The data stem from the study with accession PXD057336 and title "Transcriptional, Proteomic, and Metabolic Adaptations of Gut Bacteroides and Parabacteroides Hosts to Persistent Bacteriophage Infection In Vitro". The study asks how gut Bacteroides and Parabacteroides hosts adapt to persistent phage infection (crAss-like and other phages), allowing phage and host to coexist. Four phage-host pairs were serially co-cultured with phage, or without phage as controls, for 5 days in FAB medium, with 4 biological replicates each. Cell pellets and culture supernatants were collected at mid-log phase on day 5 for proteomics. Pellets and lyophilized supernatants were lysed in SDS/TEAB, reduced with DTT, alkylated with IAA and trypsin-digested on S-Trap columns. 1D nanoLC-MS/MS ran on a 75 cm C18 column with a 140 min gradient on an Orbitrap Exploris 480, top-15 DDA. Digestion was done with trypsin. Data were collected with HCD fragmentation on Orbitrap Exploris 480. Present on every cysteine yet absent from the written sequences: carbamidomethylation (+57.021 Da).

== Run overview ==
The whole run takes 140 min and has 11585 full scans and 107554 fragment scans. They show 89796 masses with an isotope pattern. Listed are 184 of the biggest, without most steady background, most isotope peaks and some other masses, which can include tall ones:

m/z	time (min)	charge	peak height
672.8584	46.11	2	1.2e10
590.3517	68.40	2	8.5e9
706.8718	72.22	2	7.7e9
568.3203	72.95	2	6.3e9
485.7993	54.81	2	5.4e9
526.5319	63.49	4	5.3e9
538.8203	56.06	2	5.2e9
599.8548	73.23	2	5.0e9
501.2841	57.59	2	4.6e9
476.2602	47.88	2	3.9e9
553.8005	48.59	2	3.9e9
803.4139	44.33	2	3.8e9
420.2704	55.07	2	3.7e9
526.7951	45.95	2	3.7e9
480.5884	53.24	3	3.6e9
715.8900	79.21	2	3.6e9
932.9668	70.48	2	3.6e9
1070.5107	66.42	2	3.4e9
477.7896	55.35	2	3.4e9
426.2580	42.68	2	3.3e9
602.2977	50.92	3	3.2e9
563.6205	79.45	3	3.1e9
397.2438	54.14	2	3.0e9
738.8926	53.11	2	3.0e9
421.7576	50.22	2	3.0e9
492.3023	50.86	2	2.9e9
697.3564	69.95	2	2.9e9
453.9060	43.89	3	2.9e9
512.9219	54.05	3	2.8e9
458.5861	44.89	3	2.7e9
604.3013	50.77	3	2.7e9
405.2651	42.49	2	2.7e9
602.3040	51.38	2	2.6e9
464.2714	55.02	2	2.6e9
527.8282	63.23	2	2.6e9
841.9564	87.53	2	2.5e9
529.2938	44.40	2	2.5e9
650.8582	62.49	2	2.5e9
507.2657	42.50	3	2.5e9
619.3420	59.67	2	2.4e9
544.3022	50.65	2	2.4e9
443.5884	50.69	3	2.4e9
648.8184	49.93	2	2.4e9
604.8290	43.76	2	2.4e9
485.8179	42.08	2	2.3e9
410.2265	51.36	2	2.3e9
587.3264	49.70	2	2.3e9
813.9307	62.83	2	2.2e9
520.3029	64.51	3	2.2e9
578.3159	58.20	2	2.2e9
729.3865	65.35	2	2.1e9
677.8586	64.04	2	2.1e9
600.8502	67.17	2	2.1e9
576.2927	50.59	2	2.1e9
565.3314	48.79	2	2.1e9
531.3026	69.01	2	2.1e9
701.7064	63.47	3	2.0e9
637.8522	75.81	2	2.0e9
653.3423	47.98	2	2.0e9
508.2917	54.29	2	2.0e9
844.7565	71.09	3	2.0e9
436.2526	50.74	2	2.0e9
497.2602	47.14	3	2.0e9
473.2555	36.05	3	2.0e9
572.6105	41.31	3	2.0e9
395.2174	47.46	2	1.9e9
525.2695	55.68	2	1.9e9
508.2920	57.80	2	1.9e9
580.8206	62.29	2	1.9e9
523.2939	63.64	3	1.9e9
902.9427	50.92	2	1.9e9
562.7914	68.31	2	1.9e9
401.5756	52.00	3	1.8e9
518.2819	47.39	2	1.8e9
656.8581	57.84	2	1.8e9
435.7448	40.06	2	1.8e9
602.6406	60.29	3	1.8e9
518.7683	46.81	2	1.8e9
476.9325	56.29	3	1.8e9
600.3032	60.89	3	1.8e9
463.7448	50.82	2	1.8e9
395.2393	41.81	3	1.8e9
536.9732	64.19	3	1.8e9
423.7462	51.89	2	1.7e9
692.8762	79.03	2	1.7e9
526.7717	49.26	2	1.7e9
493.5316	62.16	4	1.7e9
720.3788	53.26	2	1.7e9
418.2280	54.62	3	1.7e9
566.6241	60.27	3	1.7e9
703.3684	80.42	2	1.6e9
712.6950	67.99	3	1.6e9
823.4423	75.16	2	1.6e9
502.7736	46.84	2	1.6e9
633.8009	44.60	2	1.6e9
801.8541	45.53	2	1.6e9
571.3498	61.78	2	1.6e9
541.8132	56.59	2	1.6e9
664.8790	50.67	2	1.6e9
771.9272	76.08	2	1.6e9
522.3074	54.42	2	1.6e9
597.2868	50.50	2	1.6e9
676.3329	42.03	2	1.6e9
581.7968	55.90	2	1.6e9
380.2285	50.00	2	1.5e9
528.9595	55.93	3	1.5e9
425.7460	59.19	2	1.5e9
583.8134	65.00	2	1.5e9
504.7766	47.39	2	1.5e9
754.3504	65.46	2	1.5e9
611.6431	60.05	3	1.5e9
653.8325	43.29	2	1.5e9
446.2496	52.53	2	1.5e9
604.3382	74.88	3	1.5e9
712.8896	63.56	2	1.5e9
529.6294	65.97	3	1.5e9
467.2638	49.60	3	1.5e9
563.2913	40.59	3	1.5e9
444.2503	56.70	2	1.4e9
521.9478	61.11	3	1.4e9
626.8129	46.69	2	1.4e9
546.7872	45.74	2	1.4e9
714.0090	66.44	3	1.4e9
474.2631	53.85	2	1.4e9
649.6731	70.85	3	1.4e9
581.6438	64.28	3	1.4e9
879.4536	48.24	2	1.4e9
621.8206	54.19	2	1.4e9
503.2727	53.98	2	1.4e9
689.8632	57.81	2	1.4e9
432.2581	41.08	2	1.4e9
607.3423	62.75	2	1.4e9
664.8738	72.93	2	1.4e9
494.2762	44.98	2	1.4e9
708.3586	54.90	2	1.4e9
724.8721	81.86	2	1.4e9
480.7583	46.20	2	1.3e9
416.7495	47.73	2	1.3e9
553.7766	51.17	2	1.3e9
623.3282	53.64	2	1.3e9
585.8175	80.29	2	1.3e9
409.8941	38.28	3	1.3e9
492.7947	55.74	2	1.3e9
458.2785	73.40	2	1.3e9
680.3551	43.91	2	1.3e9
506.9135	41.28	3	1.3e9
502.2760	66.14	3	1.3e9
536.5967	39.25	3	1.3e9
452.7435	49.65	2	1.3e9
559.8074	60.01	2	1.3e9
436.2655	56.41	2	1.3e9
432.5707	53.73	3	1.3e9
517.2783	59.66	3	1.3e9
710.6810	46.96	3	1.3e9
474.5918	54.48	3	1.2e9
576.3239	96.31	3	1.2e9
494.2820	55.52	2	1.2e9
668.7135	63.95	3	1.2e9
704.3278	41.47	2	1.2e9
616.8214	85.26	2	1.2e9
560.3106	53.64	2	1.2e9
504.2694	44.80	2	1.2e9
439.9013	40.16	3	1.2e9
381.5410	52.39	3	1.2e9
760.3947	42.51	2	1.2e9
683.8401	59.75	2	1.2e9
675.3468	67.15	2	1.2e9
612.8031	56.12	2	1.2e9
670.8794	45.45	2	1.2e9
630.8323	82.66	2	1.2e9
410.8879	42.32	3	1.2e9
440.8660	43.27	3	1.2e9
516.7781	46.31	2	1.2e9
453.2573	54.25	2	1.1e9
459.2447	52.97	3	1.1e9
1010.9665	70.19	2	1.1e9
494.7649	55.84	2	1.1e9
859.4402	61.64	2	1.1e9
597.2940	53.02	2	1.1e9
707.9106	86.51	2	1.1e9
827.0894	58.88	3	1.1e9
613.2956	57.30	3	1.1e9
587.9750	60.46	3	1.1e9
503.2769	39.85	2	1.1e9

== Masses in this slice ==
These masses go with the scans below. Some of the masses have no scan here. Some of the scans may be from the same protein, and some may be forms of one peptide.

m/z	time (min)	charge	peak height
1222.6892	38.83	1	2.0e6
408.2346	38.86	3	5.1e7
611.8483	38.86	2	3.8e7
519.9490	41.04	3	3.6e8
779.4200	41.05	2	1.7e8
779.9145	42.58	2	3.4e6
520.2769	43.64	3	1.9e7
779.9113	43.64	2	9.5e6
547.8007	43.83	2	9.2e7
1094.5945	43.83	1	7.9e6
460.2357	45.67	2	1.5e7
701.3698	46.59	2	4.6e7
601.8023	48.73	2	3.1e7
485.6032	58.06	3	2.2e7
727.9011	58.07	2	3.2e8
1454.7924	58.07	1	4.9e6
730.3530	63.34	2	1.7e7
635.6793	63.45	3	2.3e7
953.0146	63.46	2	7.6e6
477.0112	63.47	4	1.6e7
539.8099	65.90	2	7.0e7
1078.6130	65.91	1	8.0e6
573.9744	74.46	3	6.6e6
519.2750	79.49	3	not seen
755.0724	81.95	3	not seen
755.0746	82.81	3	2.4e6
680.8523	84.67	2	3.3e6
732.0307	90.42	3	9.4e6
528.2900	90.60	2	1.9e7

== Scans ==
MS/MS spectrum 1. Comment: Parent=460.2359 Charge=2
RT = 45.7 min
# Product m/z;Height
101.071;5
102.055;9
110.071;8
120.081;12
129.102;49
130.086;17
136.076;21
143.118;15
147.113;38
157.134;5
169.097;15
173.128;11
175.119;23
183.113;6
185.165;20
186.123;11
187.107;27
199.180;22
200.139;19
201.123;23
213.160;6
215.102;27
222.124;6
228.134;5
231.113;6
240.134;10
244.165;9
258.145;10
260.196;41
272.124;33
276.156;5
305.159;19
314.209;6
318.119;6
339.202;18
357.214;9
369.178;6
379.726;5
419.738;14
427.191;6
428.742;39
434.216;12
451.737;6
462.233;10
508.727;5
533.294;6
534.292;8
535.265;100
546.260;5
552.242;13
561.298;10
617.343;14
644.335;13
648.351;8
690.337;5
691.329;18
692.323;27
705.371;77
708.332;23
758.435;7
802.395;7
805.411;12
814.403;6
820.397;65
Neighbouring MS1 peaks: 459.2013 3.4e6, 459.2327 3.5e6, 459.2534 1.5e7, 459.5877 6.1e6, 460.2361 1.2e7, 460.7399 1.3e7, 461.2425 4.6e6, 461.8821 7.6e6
Plausible peptides:
1) VDGITVCR 99%
Source protein: Outer membrane protein beta-barrel domain-containing protein (DWX27_06215, A0A3E4KTV9, Bacteroides intestinalis)
What each peak is:
- 535.27: y(4)+
- 705.37: y(6)+
- 820.40: y(7)+
- 272.12: b(3)+
- 215.10: b(2)+
- 187.11: a(2)+
- 175.12: y(1)+
- 434.22: y(3)+
- 648.35: y(5)+
- 802.40: y(7)-H2O+
- 318.12: y(2)-NH3+
- 314.21: internal-ITV

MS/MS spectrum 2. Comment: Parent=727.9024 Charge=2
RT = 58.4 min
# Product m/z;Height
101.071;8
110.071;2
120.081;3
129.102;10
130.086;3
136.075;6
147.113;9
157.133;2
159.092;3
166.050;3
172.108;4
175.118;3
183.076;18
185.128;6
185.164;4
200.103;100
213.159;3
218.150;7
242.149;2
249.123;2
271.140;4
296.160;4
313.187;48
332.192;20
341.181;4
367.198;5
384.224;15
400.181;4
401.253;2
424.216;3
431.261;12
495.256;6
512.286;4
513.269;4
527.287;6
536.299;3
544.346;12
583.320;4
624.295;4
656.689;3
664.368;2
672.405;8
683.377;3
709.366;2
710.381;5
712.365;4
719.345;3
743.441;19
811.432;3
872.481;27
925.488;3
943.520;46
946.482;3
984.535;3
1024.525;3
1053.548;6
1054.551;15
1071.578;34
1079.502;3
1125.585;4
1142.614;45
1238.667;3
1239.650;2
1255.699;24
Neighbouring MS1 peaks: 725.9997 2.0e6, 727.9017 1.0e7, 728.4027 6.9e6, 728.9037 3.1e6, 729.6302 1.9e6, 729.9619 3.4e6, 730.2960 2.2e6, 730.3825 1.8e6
Plausible peptides:
1) AQLAQAEAQLVNAK 99%
Source protein: Efflux RND transporter periplasmic adaptor subunit (DWX27_01790, A0A415A4J6, Bacteroides intestinalis)
What each peak is:
- 200.10: b(2)+
- 313.19: b(3)+
- 943.52: y(9)+
- 1142.61: y(11)+
- 1071.58: y(10)+
- 872.48: y(8)+
- 1255.70: y(12)+
- 332.19: y(3)+
- 743.44: y(7)+
- 183.08: b(2)-NH3+
- 1054.55: y(10)-NH3+
- 384.22: b(4)+
- 431.26: y(4)+
- 544.35: y(5)+
- 129.10: y(1)-H2O+
- 147.11: y(1)+
- 101.07: imm. Q
- 672.41: y(6)+
- 218.15: y(2)+
- 495.26: b(5)-NH3+
- 527.29: y(10)-H2O++
- 185.13: internal-LA
- 367.20: b(4)-NH3+
- 271.14: internal-AQA
- 712.37: b(7)+
- 583.32: b(6)+
- 296.16: b(3)-NH3+
- 172.11: a(2)+
- 185.16: internal-LV-CO
- 1125.59: y(11)-NH3+
- 512.29: b(5)+
- 400.18: internal-AQAE
- 130.09: y(1)-NH3+
- 213.16: internal-LV
- 683.38: y(13)-H2O++
- 1238.67: y(12)-NH3+
- 157.13: internal-LA-CO
- 242.15: internal-QL

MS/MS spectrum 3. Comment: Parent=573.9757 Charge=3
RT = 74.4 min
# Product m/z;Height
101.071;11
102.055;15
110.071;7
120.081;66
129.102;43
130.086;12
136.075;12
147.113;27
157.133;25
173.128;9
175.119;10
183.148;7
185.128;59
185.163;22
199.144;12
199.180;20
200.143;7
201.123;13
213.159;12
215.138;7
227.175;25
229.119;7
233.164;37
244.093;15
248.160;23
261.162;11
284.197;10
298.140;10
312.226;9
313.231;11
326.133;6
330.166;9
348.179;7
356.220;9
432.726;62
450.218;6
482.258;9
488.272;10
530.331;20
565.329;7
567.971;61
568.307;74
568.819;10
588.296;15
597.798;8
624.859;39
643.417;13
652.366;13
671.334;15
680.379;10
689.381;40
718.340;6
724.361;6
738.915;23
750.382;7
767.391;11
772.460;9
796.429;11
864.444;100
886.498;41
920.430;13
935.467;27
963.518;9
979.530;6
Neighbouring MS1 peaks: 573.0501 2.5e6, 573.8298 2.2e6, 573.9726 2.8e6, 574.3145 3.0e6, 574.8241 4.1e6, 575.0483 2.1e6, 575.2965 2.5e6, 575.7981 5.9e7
Plausible peptides:
1) QDVEIRPMVSGFITK 99%
Source protein: Efflux RND transporter periplasmic adaptor subunit (DWX27_01790, A0A415A4J6, Bacteroides intestinalis)
What each peak is:
- 568.31: precursor-H2O+++ isotope
- 120.08: imm. F
- 567.97: precursor-H2O+++
- 129.10: y(1)-H2O+
- 689.38: y(12)++
- 624.86: y(11)++
- 147.11: y(1)+
- 738.92: y(13)++
- 248.16: y(2)+
- 671.33: b(12)-H2O++
- 102.06: imm. E
- 244.09: b(2)+
- 652.37: y(6)+
- 130.09: y(1)-NH3+
- 101.07: a(1)+
- 796.43: y(14)++
- 680.38: y(12)-H2O++
- 597.80: b(11)-H2O++
- 565.33: y(5)+
- 979.53: y(9)+
- 326.13: b(3)-NH3+
- 724.36: b(6)-NH3+
Probably mixed in: ALVPGFISTDK [z=2] - b(2)+ 185.13, b(3)+ 284.20, y(4)+ 450.22, y(7)+ 767.39, y(8)+ 864.44, b(9)+ 886.50, y(9)+ 963.52

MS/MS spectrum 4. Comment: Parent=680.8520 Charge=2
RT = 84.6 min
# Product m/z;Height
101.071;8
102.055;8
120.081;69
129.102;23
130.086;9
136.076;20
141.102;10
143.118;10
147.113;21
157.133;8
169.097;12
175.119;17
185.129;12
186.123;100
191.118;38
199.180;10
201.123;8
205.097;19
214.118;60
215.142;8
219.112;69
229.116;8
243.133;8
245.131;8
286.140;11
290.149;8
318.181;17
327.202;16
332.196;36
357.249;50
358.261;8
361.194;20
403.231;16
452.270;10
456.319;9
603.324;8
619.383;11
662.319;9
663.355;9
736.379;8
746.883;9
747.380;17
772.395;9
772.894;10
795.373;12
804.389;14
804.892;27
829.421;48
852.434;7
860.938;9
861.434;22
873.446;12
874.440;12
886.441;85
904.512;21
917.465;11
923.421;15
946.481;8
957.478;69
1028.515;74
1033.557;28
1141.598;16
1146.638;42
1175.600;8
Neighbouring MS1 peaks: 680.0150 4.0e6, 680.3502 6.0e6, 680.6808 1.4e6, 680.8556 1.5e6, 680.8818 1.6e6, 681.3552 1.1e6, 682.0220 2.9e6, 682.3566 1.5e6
Plausible peptides:
1) AFIAAGPEIEWR with an M+1 precursor 90%
Source protein: Outer membrane protein beta-barrel domain-containing protein (DWX27_06215, A0A3E4KTV9, Bacteroides intestinalis)
What each peak is:
- 886.44: y(7)+
- 1028.52: y(9)+
- 120.08: imm. F
- 219.11: b(2)+
- 957.48: y(8)+
- 829.42: y(6)+
- 191.12: a(2)+
- 332.20: b(3)+
- 361.19: y(2)+
- 175.12: y(1)+
- 1141.60: y(10)+
- 403.23: b(4)+
- 185.13: internal-IA
- 243.13: internal-EI
- 102.06: imm. E
- 157.13: internal-IA-CO
- 603.32: y(4)+

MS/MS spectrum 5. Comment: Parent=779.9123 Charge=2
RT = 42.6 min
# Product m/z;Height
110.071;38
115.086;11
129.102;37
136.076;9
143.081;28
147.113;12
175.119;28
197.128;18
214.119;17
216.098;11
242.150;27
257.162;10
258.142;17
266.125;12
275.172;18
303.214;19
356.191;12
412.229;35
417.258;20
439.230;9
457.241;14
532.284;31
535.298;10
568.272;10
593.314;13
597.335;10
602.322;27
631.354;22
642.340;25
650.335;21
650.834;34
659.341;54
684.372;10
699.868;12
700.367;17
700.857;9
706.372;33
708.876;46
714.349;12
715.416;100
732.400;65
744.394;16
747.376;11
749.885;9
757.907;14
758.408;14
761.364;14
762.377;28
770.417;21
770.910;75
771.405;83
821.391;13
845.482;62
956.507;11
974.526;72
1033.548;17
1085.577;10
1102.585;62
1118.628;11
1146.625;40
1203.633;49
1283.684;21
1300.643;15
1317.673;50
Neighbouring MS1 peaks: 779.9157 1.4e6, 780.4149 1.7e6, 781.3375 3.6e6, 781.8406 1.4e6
Plausible peptides:
1) AAVNTQELTVN(deam)NKR 95%
2) AAVNTQELTVNN(deam)KR 5%
The site of the modification is ambiguous.
Source protein: Efflux RND transporter periplasmic adaptor subunit (DWX27_01790, A0A415A4J6, Bacteroides intestinalis)
What each peak is under the best match:
- 771.41: precursor-NH3++
- 770.91: precursor-H2O++
- 974.53: y(8)+
- 732.40: y(6)+
- 1102.59: y(9)+
- 845.48: y(7)+
- 659.34: y(11)++
- 1317.67: y(11)+
- 1203.63: y(10)+
- 708.88: y(12)++
- 650.83: y(11)-NH3++
- 532.28: y(4)+
- 143.08: b(2)+
- 175.12: y(1)+
- 242.15: b(3)+
- 602.32: y(10)++
- 631.35: y(5)+
- 650.34: y(11)-H2O++
- 417.26: y(3)+
- 303.21: y(2)+
- 700.37: y(12)-NH3++
- 214.12: internal-VN
- 744.39: y(13)++
- 1300.64: y(11)-NH3+
- 457.24: b(5)+
- 593.31: y(10)-H2O++
- 699.87: y(12)-H2O++
- 356.19: b(4)+
- 115.09: a(2)+
- 956.51: y(8)-H2O+
- 216.10: internal-NT
- 568.27: b(6)-NH3+
- 439.23: b(5)-H2O+

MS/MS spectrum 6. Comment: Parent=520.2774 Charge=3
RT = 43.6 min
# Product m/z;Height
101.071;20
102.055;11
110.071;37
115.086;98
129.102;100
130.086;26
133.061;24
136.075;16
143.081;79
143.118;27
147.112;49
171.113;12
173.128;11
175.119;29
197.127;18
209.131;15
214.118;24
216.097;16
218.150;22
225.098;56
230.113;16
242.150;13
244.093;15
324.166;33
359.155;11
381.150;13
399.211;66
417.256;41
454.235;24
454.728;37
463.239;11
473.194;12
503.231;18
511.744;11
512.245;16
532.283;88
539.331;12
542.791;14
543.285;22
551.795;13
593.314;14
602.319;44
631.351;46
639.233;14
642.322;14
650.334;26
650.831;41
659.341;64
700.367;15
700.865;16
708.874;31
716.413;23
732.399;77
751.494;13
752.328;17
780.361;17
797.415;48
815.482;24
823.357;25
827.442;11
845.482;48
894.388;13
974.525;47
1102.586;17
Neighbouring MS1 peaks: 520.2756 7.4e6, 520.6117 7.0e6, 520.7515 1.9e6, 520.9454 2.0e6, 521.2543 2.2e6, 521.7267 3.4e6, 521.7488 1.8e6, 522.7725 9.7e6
The same neutral mass as scan 5, in a different charge state. Recurring here: scan 5's y(5)+, y(6)+, y(7)+, y(8)+, y(9)+, y(10)++, y(11)++ and y(12)++.
Plausible peptides:
1) AAVNTQELTVN(deam)NKR 99%
Source protein: Efflux RND transporter periplasmic adaptor subunit (DWX27_01790, A0A415A4J6, Bacteroides intestinalis)
What each peak is:
- 115.09: a(2)+
- 532.28: y(4)+
- 143.08: b(2)+
- 732.40: y(6)+
- 659.34: y(11)++
- 845.48: y(7)+
- 974.53: y(8)+
- 631.35: y(5)+
- 602.32: y(10)++
- 650.83: y(11)-NH3++
- 417.26: y(3)+
- 708.87: y(12)++
- 175.12: y(1)+
- 143.12: internal-AV-CO
- 650.33: y(11)-H2O++
- 214.12: internal-VN
- 543.29: y(9)-NH3++
- 101.07: imm. Q
- 1102.59: y(9)+
- 216.10: internal-NT
- 230.11: internal-TQ
- 700.87: y(12)-NH3++ isotope
- 700.37: y(12)-NH3++
- 209.13: y(3)++
- 593.31: y(10)-H2O++
- 542.79: y(9)-H2O++
- 551.80: y(9)++
- 242.15: b(3)+
- 171.11: internal-AV
- 102.06: imm. E
- 359.16: internal-TQE

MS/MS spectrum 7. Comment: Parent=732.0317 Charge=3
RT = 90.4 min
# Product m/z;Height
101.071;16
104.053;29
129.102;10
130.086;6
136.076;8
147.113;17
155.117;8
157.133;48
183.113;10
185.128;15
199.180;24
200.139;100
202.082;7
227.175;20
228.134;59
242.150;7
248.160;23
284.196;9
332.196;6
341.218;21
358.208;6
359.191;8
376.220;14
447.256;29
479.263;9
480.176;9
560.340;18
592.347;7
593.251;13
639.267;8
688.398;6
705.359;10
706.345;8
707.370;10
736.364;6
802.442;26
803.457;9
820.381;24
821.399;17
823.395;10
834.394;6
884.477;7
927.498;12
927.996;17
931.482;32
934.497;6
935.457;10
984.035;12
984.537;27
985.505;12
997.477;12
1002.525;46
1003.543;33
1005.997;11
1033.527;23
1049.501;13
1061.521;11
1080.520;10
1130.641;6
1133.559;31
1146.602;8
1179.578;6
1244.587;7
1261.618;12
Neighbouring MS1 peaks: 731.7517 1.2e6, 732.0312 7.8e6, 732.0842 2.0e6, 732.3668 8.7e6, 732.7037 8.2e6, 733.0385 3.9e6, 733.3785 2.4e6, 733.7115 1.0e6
Plausible peptides:
1) NIISNYDLQMAENQLAQTK 99%
Source protein: Efflux RND transporter periplasmic adaptor subunit (DWX27_01790, A0A415A4J6, Bacteroides intestinalis)
What each peak is:
- 200.14: a(2)+
- 228.13: b(2)+
- 157.13: internal-LA-CO
- 1002.53: y(9)+
- 931.48: y(8)+
- 1133.56: y(10)+
- 447.26: y(4)+
- 104.05: imm. M
- 802.44: y(7)+
- 199.18: internal-II-CO
- 820.38: b(7)+
- 1033.53: a(9)+
- 248.16: y(2)+
- 341.22: b(3)+
- 227.18: internal-II
- 560.34: y(5)+
- 147.11: y(1)+
- 101.07: imm. Q
- 185.13: internal-LA
- 376.22: y(3)+
- 1261.62: y(11)+
- 1061.52: b(9)+
- 705.36: b(6)+
- 129.10: y(1)-H2O+
- 136.08: imm. Y
- 359.19: y(3)-NH3+
- 242.15: internal-LQ
- 202.08: internal-SN
- 1244.59: y(11)-NH3+
- 688.40: y(6)+
- 358.21: y(3)-H2O+
- 130.09: y(1)-NH3+
- 736.36: y(13)-H2O++

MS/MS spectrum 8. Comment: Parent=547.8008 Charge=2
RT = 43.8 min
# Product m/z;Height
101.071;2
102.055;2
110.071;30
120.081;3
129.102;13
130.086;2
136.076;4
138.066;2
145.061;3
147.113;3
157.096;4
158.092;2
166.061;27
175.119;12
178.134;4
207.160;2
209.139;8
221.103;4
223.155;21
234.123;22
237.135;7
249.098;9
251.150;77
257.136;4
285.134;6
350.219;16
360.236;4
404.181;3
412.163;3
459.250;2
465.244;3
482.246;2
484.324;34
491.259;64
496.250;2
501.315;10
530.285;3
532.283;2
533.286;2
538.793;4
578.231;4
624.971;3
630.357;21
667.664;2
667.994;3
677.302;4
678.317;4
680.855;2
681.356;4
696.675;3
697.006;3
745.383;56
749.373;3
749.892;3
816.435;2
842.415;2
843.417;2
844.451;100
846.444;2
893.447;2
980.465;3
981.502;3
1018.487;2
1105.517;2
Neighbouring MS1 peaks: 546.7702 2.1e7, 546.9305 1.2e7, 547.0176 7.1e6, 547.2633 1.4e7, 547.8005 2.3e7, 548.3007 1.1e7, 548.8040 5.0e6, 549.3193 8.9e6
Plausible peptides:
1) LHVDEGAVVR 99%
Source protein: Efflux RND transporter periplasmic adaptor subunit (DWX27_01790, A0A415A4J6, Bacteroides intestinalis)
What each peak is:
- 844.45: y(8)+
- 251.15: b(2)+
- 491.26: y(9)++
- 745.38: y(7)+
- 110.07: imm. H
- 223.16: a(2)+
- 630.36: y(6)+
- 350.22: b(3)+
- 175.12: y(1)+
- 501.32: y(5)+
- 209.14: internal-HV-CO
- 237.14: internal-HV
- 538.79: precursor-H2O++
- 465.24: b(4)+
- 981.50: y(9)+
- 102.06: imm. E
- 158.09: y(1)-NH3+

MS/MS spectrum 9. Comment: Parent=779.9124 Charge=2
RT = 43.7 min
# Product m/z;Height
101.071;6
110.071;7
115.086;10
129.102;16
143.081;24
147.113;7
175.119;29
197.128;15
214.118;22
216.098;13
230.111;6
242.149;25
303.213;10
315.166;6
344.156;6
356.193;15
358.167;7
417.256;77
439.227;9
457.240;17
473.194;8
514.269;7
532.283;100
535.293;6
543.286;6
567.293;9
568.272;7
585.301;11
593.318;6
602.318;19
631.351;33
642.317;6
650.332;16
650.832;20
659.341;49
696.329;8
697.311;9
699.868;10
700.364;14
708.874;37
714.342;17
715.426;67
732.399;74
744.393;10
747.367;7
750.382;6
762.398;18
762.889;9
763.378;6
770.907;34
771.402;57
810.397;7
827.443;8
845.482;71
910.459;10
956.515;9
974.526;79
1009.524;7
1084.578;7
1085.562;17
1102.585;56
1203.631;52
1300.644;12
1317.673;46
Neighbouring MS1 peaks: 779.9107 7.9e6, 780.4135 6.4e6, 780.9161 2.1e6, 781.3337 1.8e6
The same neutral mass as scan 6, in a different charge state and at about the same time. The peaks in common include that scan's y(5)+, y(6)+, y(7)+, y(8)+, y(9)+, y(10)++, y(11)++ and y(12)++.
Plausible peptides:
1) AAVNTQELTVN(deam)NKR 98%
Source protein: Efflux RND transporter periplasmic adaptor subunit (DWX27_01790, A0A415A4J6, Bacteroides intestinalis)
What each peak is:
- 532.28: y(4)+
- 974.53: y(8)+
- 417.26: y(3)+
- 732.40: y(6)+
- 845.48: y(7)+
- 771.40: precursor-NH3++
- 1102.59: y(9)+
- 1203.63: y(10)+
- 659.34: y(11)++
- 1317.67: y(11)+
- 708.87: y(12)++
- 770.91: precursor-H2O++
- 631.35: y(5)+
- 175.12: y(1)+
- 242.15: b(3)+
- 143.08: b(2)+
- 214.12: internal-VN
- 650.83: y(11)-NH3++
- 602.32: y(10)++
- 457.24: b(5)+
- 714.34: b(7)+
- 1085.56: y(9)-NH3+
- 650.33: y(11)-H2O++
- 356.19: b(4)+
- 700.36: y(12)-NH3++
- 216.10: internal-NT
- 1300.64: y(11)-NH3+
- 585.30: b(6)+
- 303.21: y(2)+
- 744.39: y(13)++
- 115.09: a(2)+
- 699.87: y(12)-H2O++
- 910.46: b(9)-H2O+
- 439.23: b(5)-H2O+
- 956.52: y(8)-H2O+
- 697.31: b(7)-NH3+
- 567.29: b(6)-H2O+
- 696.33: b(7)-H2O+
- 514.27: y(4)-H2O+
- 1009.52: b(10)-H2O+
- 568.27: b(6)-NH3+
- 810.40: b(8)-NH3+
- 1084.58: y(9)-H2O+
- 101.07: imm. Q
- 593.32: y(10)-H2O++
- 230.11: internal-TQ
- 315.17: internal-VNT
- 344.16: internal-NTQ
- 543.29: y(9)-NH3++

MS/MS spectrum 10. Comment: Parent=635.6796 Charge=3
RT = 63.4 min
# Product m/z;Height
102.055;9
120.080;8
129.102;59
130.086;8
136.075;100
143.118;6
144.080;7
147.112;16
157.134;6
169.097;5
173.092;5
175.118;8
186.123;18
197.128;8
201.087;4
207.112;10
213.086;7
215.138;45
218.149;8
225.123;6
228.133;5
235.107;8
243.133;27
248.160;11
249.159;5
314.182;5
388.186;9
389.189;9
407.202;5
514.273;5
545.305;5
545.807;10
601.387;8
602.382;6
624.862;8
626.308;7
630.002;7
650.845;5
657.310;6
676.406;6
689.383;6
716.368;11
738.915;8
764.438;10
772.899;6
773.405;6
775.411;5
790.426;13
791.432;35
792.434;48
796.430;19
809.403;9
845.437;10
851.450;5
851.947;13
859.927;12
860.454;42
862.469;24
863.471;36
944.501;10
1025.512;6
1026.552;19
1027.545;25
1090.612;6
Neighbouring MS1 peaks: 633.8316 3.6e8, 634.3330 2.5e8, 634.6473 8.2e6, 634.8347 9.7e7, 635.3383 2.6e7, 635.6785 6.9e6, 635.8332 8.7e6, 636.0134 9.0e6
Relative to scan 3, this peptide measures about 185.11 Da heavier. The peaks in common include scan 3's y(1)+, y(2)+, y(11)++, y(12)++, y(13)++ and y(14)++.
Plausible peptides:
1) GKQDVEIRPMVSGFITK 99%
Source protein: Efflux RND transporter periplasmic adaptor subunit (DWX27_01790, A0A415A4J6, Bacteroides intestinalis)
What each peak is:
- 129.10: y(1)-H2O+
- 860.45: y(15)++
- 796.43: y(14)++
- 186.12: b(2)+
- 147.11: y(1)+
- 851.95: y(15)-NH3++
- 248.16: y(2)+
- 102.06: imm. E
- 738.92: y(13)++
- 120.08: imm. F
- 624.86: y(11)++
- 130.09: y(1)-NH3+
- 630.00: precursor-NH3+++
- 689.38: y(12)++
- 773.41: b(14)++ isotope
- 657.31: b(6)+
- 772.90: b(14)++
- 169.10: b(2)-NH3+
- 314.18: b(3)+
- 851.45: y(15)-H2O++

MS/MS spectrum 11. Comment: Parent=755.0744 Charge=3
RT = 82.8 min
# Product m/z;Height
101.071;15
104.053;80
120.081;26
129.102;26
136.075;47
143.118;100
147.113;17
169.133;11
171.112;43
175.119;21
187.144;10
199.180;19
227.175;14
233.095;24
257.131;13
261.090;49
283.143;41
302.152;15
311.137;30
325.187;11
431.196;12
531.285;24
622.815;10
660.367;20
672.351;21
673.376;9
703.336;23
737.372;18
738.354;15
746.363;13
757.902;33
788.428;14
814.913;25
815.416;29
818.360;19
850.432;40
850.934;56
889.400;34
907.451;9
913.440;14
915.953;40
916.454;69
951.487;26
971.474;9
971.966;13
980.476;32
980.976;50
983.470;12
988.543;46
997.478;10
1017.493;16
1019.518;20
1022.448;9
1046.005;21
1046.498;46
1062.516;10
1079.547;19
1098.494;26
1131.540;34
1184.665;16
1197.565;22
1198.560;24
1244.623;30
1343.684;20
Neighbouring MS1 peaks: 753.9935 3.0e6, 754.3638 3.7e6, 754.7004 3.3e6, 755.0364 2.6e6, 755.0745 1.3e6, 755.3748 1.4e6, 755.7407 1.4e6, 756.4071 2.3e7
Plausible peptides:
1) KGQVLFSIDPVQYQAAVNSAK 90%
Source protein: Efflux RND transporter periplasmic adaptor subunit (DWX27_01790, A0A415A4J6, Bacteroides intestinalis)
What each peak is:
- 136.08: imm. Y
- 988.54: b(9)+
- 129.10: y(1)-H2O+
- 951.49: y(9)+
- 120.08: imm. F
- 660.37: y(7)+
- 1079.55: y(10)+
- 147.11: y(1)+
- 1184.67: b(11)+
- 101.07: imm. Q
- 788.43: y(8)+
- 1062.52: y(10)-NH3+
Probably mixed in: GIMEMADGIVINKADGDNLER [z=3] - b(2)+ 171.11, y(1)+ 175.12, b(3)+ 302.15, b(4)+ 431.20, y(4)+ 531.29, y(6)+ 703.34, y(7)+ 818.36, y(8)+ 889.40, y(9)+ 1017.49, y(10)+ 1131.54, y(11)+ 1244.62, y(12)+ 1343.68

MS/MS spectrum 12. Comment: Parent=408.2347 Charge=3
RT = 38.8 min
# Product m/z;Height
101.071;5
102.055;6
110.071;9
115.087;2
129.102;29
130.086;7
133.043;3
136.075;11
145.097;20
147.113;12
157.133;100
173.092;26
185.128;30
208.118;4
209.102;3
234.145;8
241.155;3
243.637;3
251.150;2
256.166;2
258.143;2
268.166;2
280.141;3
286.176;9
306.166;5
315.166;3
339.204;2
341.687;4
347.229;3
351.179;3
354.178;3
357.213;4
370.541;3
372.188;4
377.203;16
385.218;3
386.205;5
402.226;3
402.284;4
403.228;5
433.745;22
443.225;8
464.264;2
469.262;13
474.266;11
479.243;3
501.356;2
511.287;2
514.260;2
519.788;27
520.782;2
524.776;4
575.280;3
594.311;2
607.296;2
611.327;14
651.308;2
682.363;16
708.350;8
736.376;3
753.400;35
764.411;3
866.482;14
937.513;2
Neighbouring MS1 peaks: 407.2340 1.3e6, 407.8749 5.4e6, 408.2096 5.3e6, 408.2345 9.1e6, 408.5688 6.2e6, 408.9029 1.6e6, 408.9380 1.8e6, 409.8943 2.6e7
Plausible peptides:
1) LHVDEGAVVRK 90%
Source protein: Efflux RND transporter periplasmic adaptor subunit (DWX27_01790, A0A415A4J6, Bacteroides intestinalis)
What each peak is:
- 129.10: y(1)-H2O+
- 147.11: y(1)+
- 110.07: imm. H
- 130.09: y(1)-NH3+
- 102.06: imm. E
- 402.28: y(3)+
- 370.54: y(10)+++
- 651.31: b(6)+
- 251.15: b(2)+

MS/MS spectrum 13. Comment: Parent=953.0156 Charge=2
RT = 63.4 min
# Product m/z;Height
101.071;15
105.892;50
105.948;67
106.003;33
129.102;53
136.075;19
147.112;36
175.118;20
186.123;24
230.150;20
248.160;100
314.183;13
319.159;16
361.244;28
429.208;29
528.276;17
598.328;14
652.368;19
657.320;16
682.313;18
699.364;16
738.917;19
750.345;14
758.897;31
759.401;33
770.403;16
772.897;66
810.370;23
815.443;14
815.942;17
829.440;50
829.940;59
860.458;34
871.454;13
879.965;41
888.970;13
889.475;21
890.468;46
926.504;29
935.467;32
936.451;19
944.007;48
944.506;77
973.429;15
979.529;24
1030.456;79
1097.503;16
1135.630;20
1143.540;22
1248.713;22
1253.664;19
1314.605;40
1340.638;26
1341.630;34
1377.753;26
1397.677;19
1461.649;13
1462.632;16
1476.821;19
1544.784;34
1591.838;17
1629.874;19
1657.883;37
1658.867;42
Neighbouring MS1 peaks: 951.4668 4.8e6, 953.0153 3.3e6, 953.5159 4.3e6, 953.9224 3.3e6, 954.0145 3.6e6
Same neutral mass as scan 10, at another charge and at about the same time. Recurring here: scan 10's b(2)+, b(3)+, b(6)+, b(14)++, y(1)+, y(2)+, y(13)++ and y(15)++.
Plausible peptides:
1) GKQDVEIRPMVSGFITK 99%
Source protein: Efflux RND transporter periplasmic adaptor subunit (DWX27_01790, A0A415A4J6, Bacteroides intestinalis)
What each peak is:
- 248.16: y(2)+
- 944.51: precursor-NH3++
- 772.90: b(14)++
- 829.94: b(15)++ isotope
- 129.10: y(1)-H2O+
- 829.44: b(15)++
- 944.01: precursor-H2O++
- 879.97: b(16)++
- 1657.88: b(15)+
- 147.11: y(1)+
- 860.46: y(15)++
- 1544.78: b(14)+
- 429.21: b(4)+
- 926.50: b(8)+
- 361.24: y(3)+
- 1377.75: y(12)+
- 186.12: b(2)+
- 979.53: y(9)+
- 1248.71: y(11)+
- 230.15: y(2)-H2O+
- 1135.63: y(10)+
- 652.37: y(6)+
- 1629.87: a(15)+
- 1476.82: y(13)+
- 738.92: y(13)++
- 1253.66: b(11)+
- 1591.84: y(14)+
- 528.28: b(5)+
- 657.32: b(6)+
- 770.40: b(7)+
- 699.36: b(13)++
- 101.07: imm. Q
- 871.45: b(16)-NH3++
- 314.18: b(3)+

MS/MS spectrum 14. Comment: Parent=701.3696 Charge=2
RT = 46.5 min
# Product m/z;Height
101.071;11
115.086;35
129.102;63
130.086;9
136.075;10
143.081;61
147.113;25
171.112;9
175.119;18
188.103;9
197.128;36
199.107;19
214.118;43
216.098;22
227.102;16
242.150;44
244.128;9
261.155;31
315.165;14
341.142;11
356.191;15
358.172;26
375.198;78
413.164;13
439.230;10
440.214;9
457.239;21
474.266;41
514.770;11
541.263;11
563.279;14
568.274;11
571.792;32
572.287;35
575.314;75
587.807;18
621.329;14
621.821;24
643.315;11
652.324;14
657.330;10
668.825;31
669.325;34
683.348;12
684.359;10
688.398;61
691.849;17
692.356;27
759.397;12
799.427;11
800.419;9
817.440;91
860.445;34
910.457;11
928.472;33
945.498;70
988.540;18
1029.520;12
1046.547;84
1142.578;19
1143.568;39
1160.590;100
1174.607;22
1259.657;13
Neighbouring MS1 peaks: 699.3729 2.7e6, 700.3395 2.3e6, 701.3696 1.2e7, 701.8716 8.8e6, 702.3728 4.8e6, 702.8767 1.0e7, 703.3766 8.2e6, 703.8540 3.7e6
Compared with scan 5, the neutral mass is about 157.09 Da lighter. Shared peaks include scan 5's b(2)+, b(3)+, b(4)+ and b(5)+. Shifted by that mass: scan 5's y(4)+ to 375.20 (y(3)+ here), y(5)+ to 474.27 (y(4)+ here), y(6)+ to 575.31 (y(5)+ here), y(7)+ to 688.40 (y(6)+ here), y(8)+ to 817.44 (y(7)+ here).
Plausible peptides:
1) AAVNTQELTVNNK 99%
Source protein: Efflux RND transporter periplasmic adaptor subunit (DWX27_01790, A0A415A4J6, Bacteroides intestinalis)
What each peak is:
- 1160.59: y(10)+
- 817.44: y(7)+
- 1046.55: y(9)+
- 375.20: y(3)+
- 575.31: y(5)+
- 945.50: y(8)+
- 129.10: y(1)-H2O+
- 688.40: y(6)+
- 143.08: b(2)+
- 242.15: b(3)+
- 214.12: internal-VN
- 474.27: y(4)+
- 1143.57: y(10)-NH3+
- 572.29: y(10)-NH3++
- 115.09: a(2)+
- 928.47: b(9)+
- 571.79: y(10)-H2O++
- 261.16: y(2)+
- 358.17: y(3)-NH3+
- 147.11: y(1)+
- 621.82: y(11)-NH3++
- 216.10: internal-NT
- 457.24: b(5)+
- 1142.58: y(10)-H2O+
- 356.19: b(4)+
- 621.33: y(11)-H2O++
- 315.17: internal-VNT
- 1259.66: y(11)+
- 1029.52: y(9)-NH3+
- 799.43: y(7)-H2O+
- 101.07: imm. Q
- 910.46: b(9)-H2O+
- 514.77: y(9)-H2O++
- 568.27: b(6)-NH3+
- 439.23: b(5)-H2O+
- 130.09: y(1)-NH3+
- 188.10: internal-NT-CO
- 800.42: y(7)-NH3+
- 440.21: b(5)-NH3+
- 171.11: internal-AV
- 244.13: y(2)-NH3+

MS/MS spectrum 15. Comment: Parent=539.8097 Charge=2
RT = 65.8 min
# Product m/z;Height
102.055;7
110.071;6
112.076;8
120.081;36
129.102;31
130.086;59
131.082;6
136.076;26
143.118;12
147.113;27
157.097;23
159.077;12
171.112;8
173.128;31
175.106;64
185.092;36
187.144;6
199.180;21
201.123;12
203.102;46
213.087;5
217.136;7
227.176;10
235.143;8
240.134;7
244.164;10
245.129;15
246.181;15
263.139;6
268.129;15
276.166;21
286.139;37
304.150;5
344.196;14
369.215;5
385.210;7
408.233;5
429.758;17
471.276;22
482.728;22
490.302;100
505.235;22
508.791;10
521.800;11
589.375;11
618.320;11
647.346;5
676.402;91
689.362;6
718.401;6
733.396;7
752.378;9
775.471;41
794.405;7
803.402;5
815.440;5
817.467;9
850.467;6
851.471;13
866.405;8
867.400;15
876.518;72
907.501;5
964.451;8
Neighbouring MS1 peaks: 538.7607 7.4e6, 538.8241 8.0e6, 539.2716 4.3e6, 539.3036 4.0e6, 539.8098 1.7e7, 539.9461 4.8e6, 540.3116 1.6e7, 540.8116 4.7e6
Plausible peptides:
1) TTTVSVPFVK 99%
Source protein: Outer membrane protein beta-barrel domain-containing protein (DWX27_06215, A0A3E4KTV9, Bacteroides intestinalis)
What each peak is:
- 490.30: y(4)+
- 676.40: y(6)+
- 876.52: y(8)+
- 175.11: a(2)+
- 130.09: y(1)-NH3+
- 203.10: b(2)+
- 775.47: y(7)+
- 286.14: b(3)-H2O+
- 185.09: b(2)-H2O+
- 120.08: imm. F
- 173.13: internal-TV-CO
- 129.10: y(1)-H2O+
- 147.11: y(1)+
- 429.76: y(8)-H2O++
- 245.13: internal-PF
- 246.18: y(2)+
- 344.20: internal-VPF
- 201.12: internal-TV
- 589.38: y(5)+
- 385.21: b(4)-H2O+
- 304.15: b(3)+

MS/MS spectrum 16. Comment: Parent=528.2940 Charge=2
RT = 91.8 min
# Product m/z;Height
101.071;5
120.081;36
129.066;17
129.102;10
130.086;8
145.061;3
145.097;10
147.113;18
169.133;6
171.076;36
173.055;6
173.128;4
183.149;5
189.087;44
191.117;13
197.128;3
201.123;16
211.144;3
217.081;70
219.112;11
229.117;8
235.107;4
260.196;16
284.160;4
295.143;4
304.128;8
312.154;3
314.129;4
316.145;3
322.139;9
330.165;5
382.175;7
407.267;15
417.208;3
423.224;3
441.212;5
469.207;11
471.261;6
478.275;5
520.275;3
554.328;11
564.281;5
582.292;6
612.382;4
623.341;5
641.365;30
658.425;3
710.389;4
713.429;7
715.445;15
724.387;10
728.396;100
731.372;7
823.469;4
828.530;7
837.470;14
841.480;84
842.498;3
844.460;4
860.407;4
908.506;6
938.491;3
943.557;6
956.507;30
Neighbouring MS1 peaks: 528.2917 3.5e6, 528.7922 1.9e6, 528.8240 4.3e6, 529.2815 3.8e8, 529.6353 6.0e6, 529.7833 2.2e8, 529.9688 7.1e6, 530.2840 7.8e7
Plausible peptides:
1) FALTSLFEK 99%
Source protein: Outer membrane protein beta-barrel domain-containing protein (DWX27_06215, A0A3E4KTV9, Bacteroides intestinalis)
What each peak is:
- 120.08: imm. F
- 147.11: y(1)+
- 837.47: y(7)+
- 191.12: a(2)+
- 219.11: b(2)+
- 724.39: y(6)+
- 129.10: y(1)-H2O+
- 130.09: y(1)-NH3+
- 908.51: y(8)+
- 623.34: y(5)+
- 520.28: b(5)+
- 423.22: y(3)+
Probably mixed in: TDLSSFFLK [z=2] - b(2)+ 217.08, y(2)+ 260.20, b(3)+ 330.17, y(3)+ 407.27, y(4)+ 554.33, y(5)+ 641.37, y(6)+ 728.40, y(7)+ 841.48, y(8)+ 956.51

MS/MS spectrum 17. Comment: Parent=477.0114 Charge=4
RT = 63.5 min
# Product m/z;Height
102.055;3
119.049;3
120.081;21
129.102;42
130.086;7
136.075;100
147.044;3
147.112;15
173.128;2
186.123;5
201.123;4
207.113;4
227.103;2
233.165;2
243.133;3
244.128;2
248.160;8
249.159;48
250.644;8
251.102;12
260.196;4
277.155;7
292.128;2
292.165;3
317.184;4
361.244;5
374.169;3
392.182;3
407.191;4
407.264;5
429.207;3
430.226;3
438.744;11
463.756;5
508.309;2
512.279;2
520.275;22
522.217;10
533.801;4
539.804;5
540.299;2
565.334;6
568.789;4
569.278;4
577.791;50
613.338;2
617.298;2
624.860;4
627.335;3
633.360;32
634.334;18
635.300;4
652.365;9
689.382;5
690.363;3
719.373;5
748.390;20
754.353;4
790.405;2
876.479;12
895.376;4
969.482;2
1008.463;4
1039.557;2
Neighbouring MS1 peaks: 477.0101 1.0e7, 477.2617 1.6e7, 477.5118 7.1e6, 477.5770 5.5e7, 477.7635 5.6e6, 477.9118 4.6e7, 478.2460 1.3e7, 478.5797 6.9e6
The same neutral mass as scan 13, at another charge and at about the same time. The peaks in common include scan 13's b(2)+, b(4)+, y(1)+, y(2)+, y(3)+ and y(6)+.
Plausible peptides:
1) GKQDVEIRPMVSGFITK 99%
Source protein: Efflux RND transporter periplasmic adaptor subunit (DWX27_01790, A0A415A4J6, Bacteroides intestinalis)
What each peak is:
- 129.10: y(1)-H2O+
- 120.08: imm. F
- 147.11: y(1)+
- 652.37: y(6)+
- 248.16: y(2)+
- 130.09: y(1)-NH3+
- 565.33: y(5)+
- 463.76: b(8)++
- 186.12: b(2)+
- 361.24: y(3)+
- 689.38: y(12)++
- 624.86: y(11)++
- 429.21: b(4)+
- 627.34: b(11)++
- 690.36: b(13)-H2O++
- 102.06: imm. E
- 512.28: b(9)++
- 508.31: y(4)+
Probably mixed in: YIDYKDPEFLK [z=3] - y(2)+ 260.20, b(2)+ 277.16, b(3)+ 392.18, y(3)+ 407.26, y(5)+ 633.36, y(6)+ 748.39, y(7)+ 876.48

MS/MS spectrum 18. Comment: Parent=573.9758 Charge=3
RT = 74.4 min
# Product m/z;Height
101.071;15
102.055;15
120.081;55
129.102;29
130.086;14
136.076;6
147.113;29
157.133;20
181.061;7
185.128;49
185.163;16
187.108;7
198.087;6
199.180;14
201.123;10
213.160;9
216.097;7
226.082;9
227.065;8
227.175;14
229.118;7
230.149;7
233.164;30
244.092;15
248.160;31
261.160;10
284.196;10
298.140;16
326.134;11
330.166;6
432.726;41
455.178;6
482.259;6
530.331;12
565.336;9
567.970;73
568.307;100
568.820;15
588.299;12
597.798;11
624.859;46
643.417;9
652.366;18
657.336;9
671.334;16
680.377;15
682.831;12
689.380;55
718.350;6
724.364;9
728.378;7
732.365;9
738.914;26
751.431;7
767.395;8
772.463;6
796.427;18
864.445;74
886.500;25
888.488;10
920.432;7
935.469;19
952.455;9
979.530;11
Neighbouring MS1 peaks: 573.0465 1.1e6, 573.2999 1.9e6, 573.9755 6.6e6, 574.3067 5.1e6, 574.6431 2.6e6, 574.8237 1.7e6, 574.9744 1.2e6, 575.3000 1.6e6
The same precursor as scan 3 and at about the same time. Shared peaks include scan 3's y(2)+, y(5)+, y(6)+, y(9)+, y(11)++, y(12)++, y(13)++ and y(14)++.
Plausible peptides:
1) QDVEIRPMVSGFITK 99%
Source protein: Efflux RND transporter periplasmic adaptor subunit (DWX27_01790, A0A415A4J6, Bacteroides intestinalis)
What each peak is:
- 568.31: precursor-H2O+++ isotope
- 567.97: precursor-H2O+++
- 120.08: imm. F
- 689.38: y(12)++
- 624.86: y(11)++
- 248.16: y(2)+
- 233.16: internal-FI-CO
- 129.10: y(1)-H2O+
- 147.11: y(1)+
- 738.91: y(13)++
- 796.43: y(14)++
- 652.37: y(6)+
- 671.33: b(12)-H2O++
- 244.09: b(2)+
- 101.07: a(1)+
- 680.38: y(12)-H2O++
- 102.06: imm. E
- 130.09: y(1)-NH3+
- 597.80: b(11)-H2O++
- 326.13: b(3)-NH3+
- 979.53: y(9)+
- 201.12: internal-VE-CO
- 261.16: internal-FI
- 724.36: b(6)-NH3+
- 226.08: b(2)-H2O+
- 565.34: y(5)+
- 952.46: b(8)-NH3+
- 227.07: b(2)-NH3+
- 229.12: internal-VE
- 751.43: y(7)+
- 216.10: a(2)+
- 230.15: y(2)-H2O+
- 187.11: internal-VS
- 455.18: b(4)-NH3+
Probably mixed in: ALVPGFISTDK [z=2] - b(2)+ 185.13, b(3)+ 284.20, y(7)+ 767.40, y(8)+ 864.45, b(9)+ 886.50

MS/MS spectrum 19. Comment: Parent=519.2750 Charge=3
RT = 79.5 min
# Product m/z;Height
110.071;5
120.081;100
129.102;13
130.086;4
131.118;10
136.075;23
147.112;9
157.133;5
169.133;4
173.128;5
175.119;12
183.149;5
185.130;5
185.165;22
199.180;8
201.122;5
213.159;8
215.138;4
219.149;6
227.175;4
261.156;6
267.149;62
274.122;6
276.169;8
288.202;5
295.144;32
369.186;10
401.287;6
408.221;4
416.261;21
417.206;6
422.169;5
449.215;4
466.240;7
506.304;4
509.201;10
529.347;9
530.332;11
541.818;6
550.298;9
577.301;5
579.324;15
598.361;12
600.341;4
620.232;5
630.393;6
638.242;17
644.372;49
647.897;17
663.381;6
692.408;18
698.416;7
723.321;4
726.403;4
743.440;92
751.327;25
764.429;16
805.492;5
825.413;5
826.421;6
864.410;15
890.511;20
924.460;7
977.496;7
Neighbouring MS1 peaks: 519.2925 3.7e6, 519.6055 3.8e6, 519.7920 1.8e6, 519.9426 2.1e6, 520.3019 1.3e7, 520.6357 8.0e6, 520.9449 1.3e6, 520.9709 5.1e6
Plausible peptides:
1) DNHWGLTTTLGLAR with an M+1 precursor 90%
Source protein: Outer membrane protein beta-barrel domain-containing protein (DWX27_06215, A0A3E4KTV9, Bacteroides intestinalis)
What each peak is:
- 416.26: y(4)+
- 175.12: y(1)+
- 529.35: y(5)+
- 630.39: y(6)+
- 110.07: imm. H
- 723.32: b(6)+

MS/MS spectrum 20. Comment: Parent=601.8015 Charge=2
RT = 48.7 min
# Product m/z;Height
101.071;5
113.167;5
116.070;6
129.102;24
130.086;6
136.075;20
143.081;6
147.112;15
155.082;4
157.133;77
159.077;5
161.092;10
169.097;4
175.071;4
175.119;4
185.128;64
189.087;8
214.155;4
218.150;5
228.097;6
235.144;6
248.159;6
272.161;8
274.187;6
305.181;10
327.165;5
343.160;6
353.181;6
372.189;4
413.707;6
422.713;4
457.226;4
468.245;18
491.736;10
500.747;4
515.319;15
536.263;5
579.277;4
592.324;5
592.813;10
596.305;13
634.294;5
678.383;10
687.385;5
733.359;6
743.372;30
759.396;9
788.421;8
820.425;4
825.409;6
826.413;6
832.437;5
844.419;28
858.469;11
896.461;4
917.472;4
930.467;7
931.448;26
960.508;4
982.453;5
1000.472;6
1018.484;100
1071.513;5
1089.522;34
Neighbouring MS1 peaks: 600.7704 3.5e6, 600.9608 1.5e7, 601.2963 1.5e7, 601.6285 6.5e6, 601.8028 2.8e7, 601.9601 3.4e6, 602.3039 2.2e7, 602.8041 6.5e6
Plausible peptides:
1) LASSTFQYSAK 90%
Source protein: Outer membrane protein beta-barrel domain-containing protein (DWX27_06215, A0A3E4KTV9, Bacteroides intestinalis)
What each peak is:
- 1018.48: y(9)+
- 157.13: a(2)+
- 185.13: b(2)+
- 1089.52: y(10)+
- 743.37: y(6)+
- 844.42: y(7)+
- 931.45: y(8)+
- 129.10: y(1)-H2O+
- 136.08: imm. Y
- 468.25: y(4)+
- 147.11: y(1)+
- 596.31: y(5)+
- 305.18: y(3)+
- 161.09: internal-ST-CO
- 272.16: b(3)+
- 189.09: internal-ST
- 130.09: y(1)-NH3+
- 826.41: y(7)-H2O+
- 1000.47: y(9)-H2O+
- 413.71: y(7)-H2O++
- 218.15: y(2)+
- 159.08: internal-AS
- 536.26: y(10)-H2O++
- 1071.51: y(10)-H2O+
- 101.07: imm. Q
- 422.71: y(7)++
- 372.19: y(6)++
- 175.07: internal-SS
- 457.23: y(8)-H2O++
- 579.28: y(5)-NH3+

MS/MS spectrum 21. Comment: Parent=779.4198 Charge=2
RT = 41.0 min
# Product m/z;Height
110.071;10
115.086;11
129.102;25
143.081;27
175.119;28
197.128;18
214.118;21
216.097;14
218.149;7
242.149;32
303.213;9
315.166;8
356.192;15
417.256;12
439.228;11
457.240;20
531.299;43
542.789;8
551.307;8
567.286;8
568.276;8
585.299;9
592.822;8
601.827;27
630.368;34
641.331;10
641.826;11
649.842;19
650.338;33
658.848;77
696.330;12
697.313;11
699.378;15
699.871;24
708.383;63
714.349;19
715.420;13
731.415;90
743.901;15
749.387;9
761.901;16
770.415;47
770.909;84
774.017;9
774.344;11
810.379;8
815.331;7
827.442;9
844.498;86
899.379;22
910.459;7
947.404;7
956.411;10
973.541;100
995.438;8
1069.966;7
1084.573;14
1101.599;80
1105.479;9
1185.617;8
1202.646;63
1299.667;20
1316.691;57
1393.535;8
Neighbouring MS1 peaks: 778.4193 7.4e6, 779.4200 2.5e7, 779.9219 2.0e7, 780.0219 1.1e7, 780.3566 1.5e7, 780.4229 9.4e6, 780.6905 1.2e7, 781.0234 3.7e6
Compared with scan 5, the neutral mass is about 0.98 Da lighter. Shared peaks include that scan's b(2)+, b(3)+, b(4)+, b(5)+, y(1)+, y(2)+ and y(3)+. Moved by the same mass: scan 5's y(4)+ to 531.30, y(5)+ to 630.37, y(6)+ to 731.42, y(7)+ to 844.50, y(8)+ to 973.54.
Plausible peptides:
1) AAVNTQELTVNNKR 99%
Source protein: Efflux RND transporter periplasmic adaptor subunit (DWX27_01790, A0A415A4J6, Bacteroides intestinalis)
What each peak is:
- 973.54: y(8)+
- 731.42: y(6)+
- 844.50: y(7)+
- 770.91: precursor-NH3++
- 1101.60: y(9)+
- 658.85: y(11)++
- 1202.65: y(10)+
- 708.38: y(12)++
- 1316.69: y(11)+
- 770.42: precursor-H2O++
- 531.30: y(4)+
- 630.37: y(5)+
- 650.34: y(11)-NH3++
- 242.15: b(3)+
- 175.12: y(1)+
- 143.08: b(2)+
- 601.83: y(10)++
- 699.87: y(12)-NH3++
- 214.12: internal-VN
- 457.24: b(5)+
- 1299.67: y(11)-NH3+
- 649.84: y(11)-H2O++
- 356.19: b(4)+
- 743.90: y(13)++
- 699.38: y(12)-H2O++
- 1084.57: y(9)-NH3+
- 216.10: internal-NT
- 417.26: y(3)+
- 696.33: b(7)-H2O+
- 115.09: a(2)+
- 439.23: b(5)-H2O+
- 697.31: b(7)-NH3+
- 585.30: b(6)+
- 303.21: y(2)+
- 568.28: b(6)-NH3+
- 1185.62: y(10)-NH3+
- 542.79: y(9)-NH3++
- 551.31: y(9)++
- 592.82: y(10)-H2O++
- 567.29: b(6)-H2O+
- 315.17: internal-VNT
- 910.46: b(9)-H2O+

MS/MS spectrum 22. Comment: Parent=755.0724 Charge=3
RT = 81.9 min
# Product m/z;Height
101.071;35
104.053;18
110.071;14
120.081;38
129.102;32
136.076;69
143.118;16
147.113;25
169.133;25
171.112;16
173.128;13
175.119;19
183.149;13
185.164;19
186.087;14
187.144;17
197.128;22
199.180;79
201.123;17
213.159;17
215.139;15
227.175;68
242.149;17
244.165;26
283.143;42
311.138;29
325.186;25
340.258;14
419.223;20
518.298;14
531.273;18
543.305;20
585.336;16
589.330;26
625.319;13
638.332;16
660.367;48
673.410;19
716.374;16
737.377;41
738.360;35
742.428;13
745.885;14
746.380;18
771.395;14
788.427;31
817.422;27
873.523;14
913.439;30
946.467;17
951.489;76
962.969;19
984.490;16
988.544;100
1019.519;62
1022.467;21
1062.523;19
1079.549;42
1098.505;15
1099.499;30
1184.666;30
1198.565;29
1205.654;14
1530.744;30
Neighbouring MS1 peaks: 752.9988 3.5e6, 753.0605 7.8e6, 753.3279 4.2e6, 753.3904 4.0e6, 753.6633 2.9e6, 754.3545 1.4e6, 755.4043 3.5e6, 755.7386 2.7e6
Same precursor as scan 11. Recurring here: scan 11's b(9)+, b(11)+, y(1)+, y(7)+, y(8)+, y(9)+ and y(10)+.
Plausible peptides:
1) KGQVLFSIDPVQYQAAVNSAK 99%
Source protein: Efflux RND transporter periplasmic adaptor subunit (DWX27_01790, A0A415A4J6, Bacteroides intestinalis)
What each peak is:
- 988.54: b(9)+
- 951.49: y(9)+
- 136.08: imm. Y
- 660.37: y(7)+
- 1079.55: y(10)+
- 120.08: imm. F
- 101.07: imm. Q
- 129.10: y(1)-H2O+
- 788.43: y(8)+
- 1184.67: b(11)+
- 589.33: y(6)+
- 147.11: y(1)+
- 325.19: internal-PVQ
- 543.31: b(10)++
- 419.22: y(4)+
- 1062.52: y(10)-NH3+
- 673.41: b(6)+
- 531.27: y(10)-H2O++
- 201.12: y(2)-NH3+
- 242.15: internal-AAV
- 638.33: y(12)++
- 873.52: b(8)+
- 518.30: y(5)+
- 771.40: y(8)-NH3+
- 742.43: b(7)-H2O+
Probably mixed in: ILLVGTHPSATDLETMNINPK [z=3] - b(2)+ 227.18, y(2)+ 244.17, b(3)+ 340.26, y(5)+ 585.34, y(6)+ 716.37, y(7)+ 817.42, y(8)+ 946.47, b(12)+ 1205.65, y(14)+ 1530.74

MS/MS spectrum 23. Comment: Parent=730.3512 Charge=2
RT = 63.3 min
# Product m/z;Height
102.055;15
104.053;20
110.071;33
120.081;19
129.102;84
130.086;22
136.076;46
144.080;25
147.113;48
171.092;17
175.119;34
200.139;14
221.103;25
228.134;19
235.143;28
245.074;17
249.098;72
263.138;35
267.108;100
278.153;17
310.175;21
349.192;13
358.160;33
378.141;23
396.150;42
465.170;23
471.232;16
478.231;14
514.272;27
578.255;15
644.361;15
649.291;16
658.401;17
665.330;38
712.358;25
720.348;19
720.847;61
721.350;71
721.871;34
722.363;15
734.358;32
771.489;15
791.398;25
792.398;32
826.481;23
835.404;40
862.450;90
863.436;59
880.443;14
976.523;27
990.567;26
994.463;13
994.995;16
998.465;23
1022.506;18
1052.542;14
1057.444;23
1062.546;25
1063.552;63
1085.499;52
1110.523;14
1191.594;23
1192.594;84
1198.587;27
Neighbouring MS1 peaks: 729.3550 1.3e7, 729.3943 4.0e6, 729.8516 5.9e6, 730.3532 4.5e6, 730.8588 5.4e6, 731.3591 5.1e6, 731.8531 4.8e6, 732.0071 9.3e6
Plausible peptides: none found
A peptide near this m/z would explain some peaks: EHESLAALEEAMK [z=2] - y(1)+ 147.11, b(2)+ 267.11, y(2)+ 278.15, y(3)+ 349.19, b(3)+ 396.15, y(4)+ 478.23, y(7)+ 791.40, y(10)+ 1062.55, y(11)+ 1191.59

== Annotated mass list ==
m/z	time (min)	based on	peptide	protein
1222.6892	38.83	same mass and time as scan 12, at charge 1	LHVDEGAVVRK	Efflux RND transporter periplasmic adaptor subunit (A0A415A4J6)
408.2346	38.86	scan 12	LHVDEGAVVRK	Efflux RND transporter periplasmic adaptor subunit (A0A415A4J6)
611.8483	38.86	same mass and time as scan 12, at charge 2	LHVDEGAVVRK	Efflux RND transporter periplasmic adaptor subunit (A0A415A4J6)
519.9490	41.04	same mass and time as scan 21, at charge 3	AAVNTQELTVNNKR	Efflux RND transporter periplasmic adaptor subunit (A0A415A4J6)
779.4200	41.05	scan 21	AAVNTQELTVNNKR	Efflux RND transporter periplasmic adaptor subunit (A0A415A4J6)
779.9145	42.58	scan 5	AAVNTQELTVN(deam)NKR (site uncertain)	Efflux RND transporter periplasmic adaptor subunit (A0A415A4J6)
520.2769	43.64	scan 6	AAVNTQELTVN(deam)NKR	Efflux RND transporter periplasmic adaptor subunit (A0A415A4J6)
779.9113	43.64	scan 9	AAVNTQELTVN(deam)NKR	Efflux RND transporter periplasmic adaptor subunit (A0A415A4J6)
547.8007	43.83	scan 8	LHVDEGAVVR	Efflux RND transporter periplasmic adaptor subunit (A0A415A4J6)
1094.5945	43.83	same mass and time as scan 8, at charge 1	LHVDEGAVVR	Efflux RND transporter periplasmic adaptor subunit (A0A415A4J6)
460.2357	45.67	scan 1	VDGITVCR	Outer membrane protein beta-barrel domain-containing protein (A0A3E4KTV9)
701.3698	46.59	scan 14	AAVNTQELTVNNK	Efflux RND transporter periplasmic adaptor subunit (A0A415A4J6)
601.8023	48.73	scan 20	LASSTFQYSAK	Outer membrane protein beta-barrel domain-containing protein (A0A3E4KTV9)
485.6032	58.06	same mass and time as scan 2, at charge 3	AQLAQAEAQLVNAK	Efflux RND transporter periplasmic adaptor subunit (A0A415A4J6)
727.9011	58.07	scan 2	AQLAQAEAQLVNAK	Efflux RND transporter periplasmic adaptor subunit (A0A415A4J6)
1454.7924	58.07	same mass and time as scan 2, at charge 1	AQLAQAEAQLVNAK	Efflux RND transporter periplasmic adaptor subunit (A0A415A4J6)
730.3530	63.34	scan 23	not assigned	-
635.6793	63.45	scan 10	GKQDVEIRPMVSGFITK	Efflux RND transporter periplasmic adaptor subunit (A0A415A4J6)
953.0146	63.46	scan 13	GKQDVEIRPMVSGFITK	Efflux RND transporter periplasmic adaptor subunit (A0A415A4J6)
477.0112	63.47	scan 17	GKQDVEIRPMVSGFITK	Efflux RND transporter periplasmic adaptor subunit (A0A415A4J6)
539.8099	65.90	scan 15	TTTVSVPFVK	Outer membrane protein beta-barrel domain-containing protein (A0A3E4KTV9)
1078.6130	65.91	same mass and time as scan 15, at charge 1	TTTVSVPFVK	Outer membrane protein beta-barrel domain-containing protein (A0A3E4KTV9)
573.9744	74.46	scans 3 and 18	QDVEIRPMVSGFITK	Efflux RND transporter periplasmic adaptor subunit (A0A415A4J6)
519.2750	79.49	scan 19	DNHWGLTTTLGLAR with an M+1 precursor	Outer membrane protein beta-barrel domain-containing protein (A0A3E4KTV9)
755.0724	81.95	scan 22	KGQVLFSIDPVQYQAAVNSAK	Efflux RND transporter periplasmic adaptor subunit (A0A415A4J6)
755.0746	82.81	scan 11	KGQVLFSIDPVQYQAAVNSAK	Efflux RND transporter periplasmic adaptor subunit (A0A415A4J6)
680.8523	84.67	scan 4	AFIAAGPEIEWR with an M+1 precursor	Outer membrane protein beta-barrel domain-containing protein (A0A3E4KTV9)
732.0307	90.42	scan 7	NIISNYDLQMAENQLAQTK	Efflux RND transporter periplasmic adaptor subunit (A0A415A4J6)
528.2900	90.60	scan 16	FALTSLFEK	Outer membrane protein beta-barrel domain-containing protein (A0A3E4KTV9)

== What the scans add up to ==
- Scans 1, 4, 15, 16, 19 and 20: 6 peptides of Outer membrane protein beta-barrel domain-containing protein (DWX27_06215, A0A3E4KTV9, Bacteroides intestinalis). These scans cover residues 77-86, 108-118, 143-156, 170-177, 211-222 and 266-274 of its 291 residues.
- Scans 2, 3, 5, 6, 7, 8, 9, 10, 11, 12, 13, 14, 17, 18, 21 and 22: 9 peptides of Efflux RND transporter periplasmic adaptor subunit (DWX27_01790, A0A415A4J6, Bacteroides intestinalis). These scans cover residues 52-99, 107-120 and 126-158 of its 390 residues.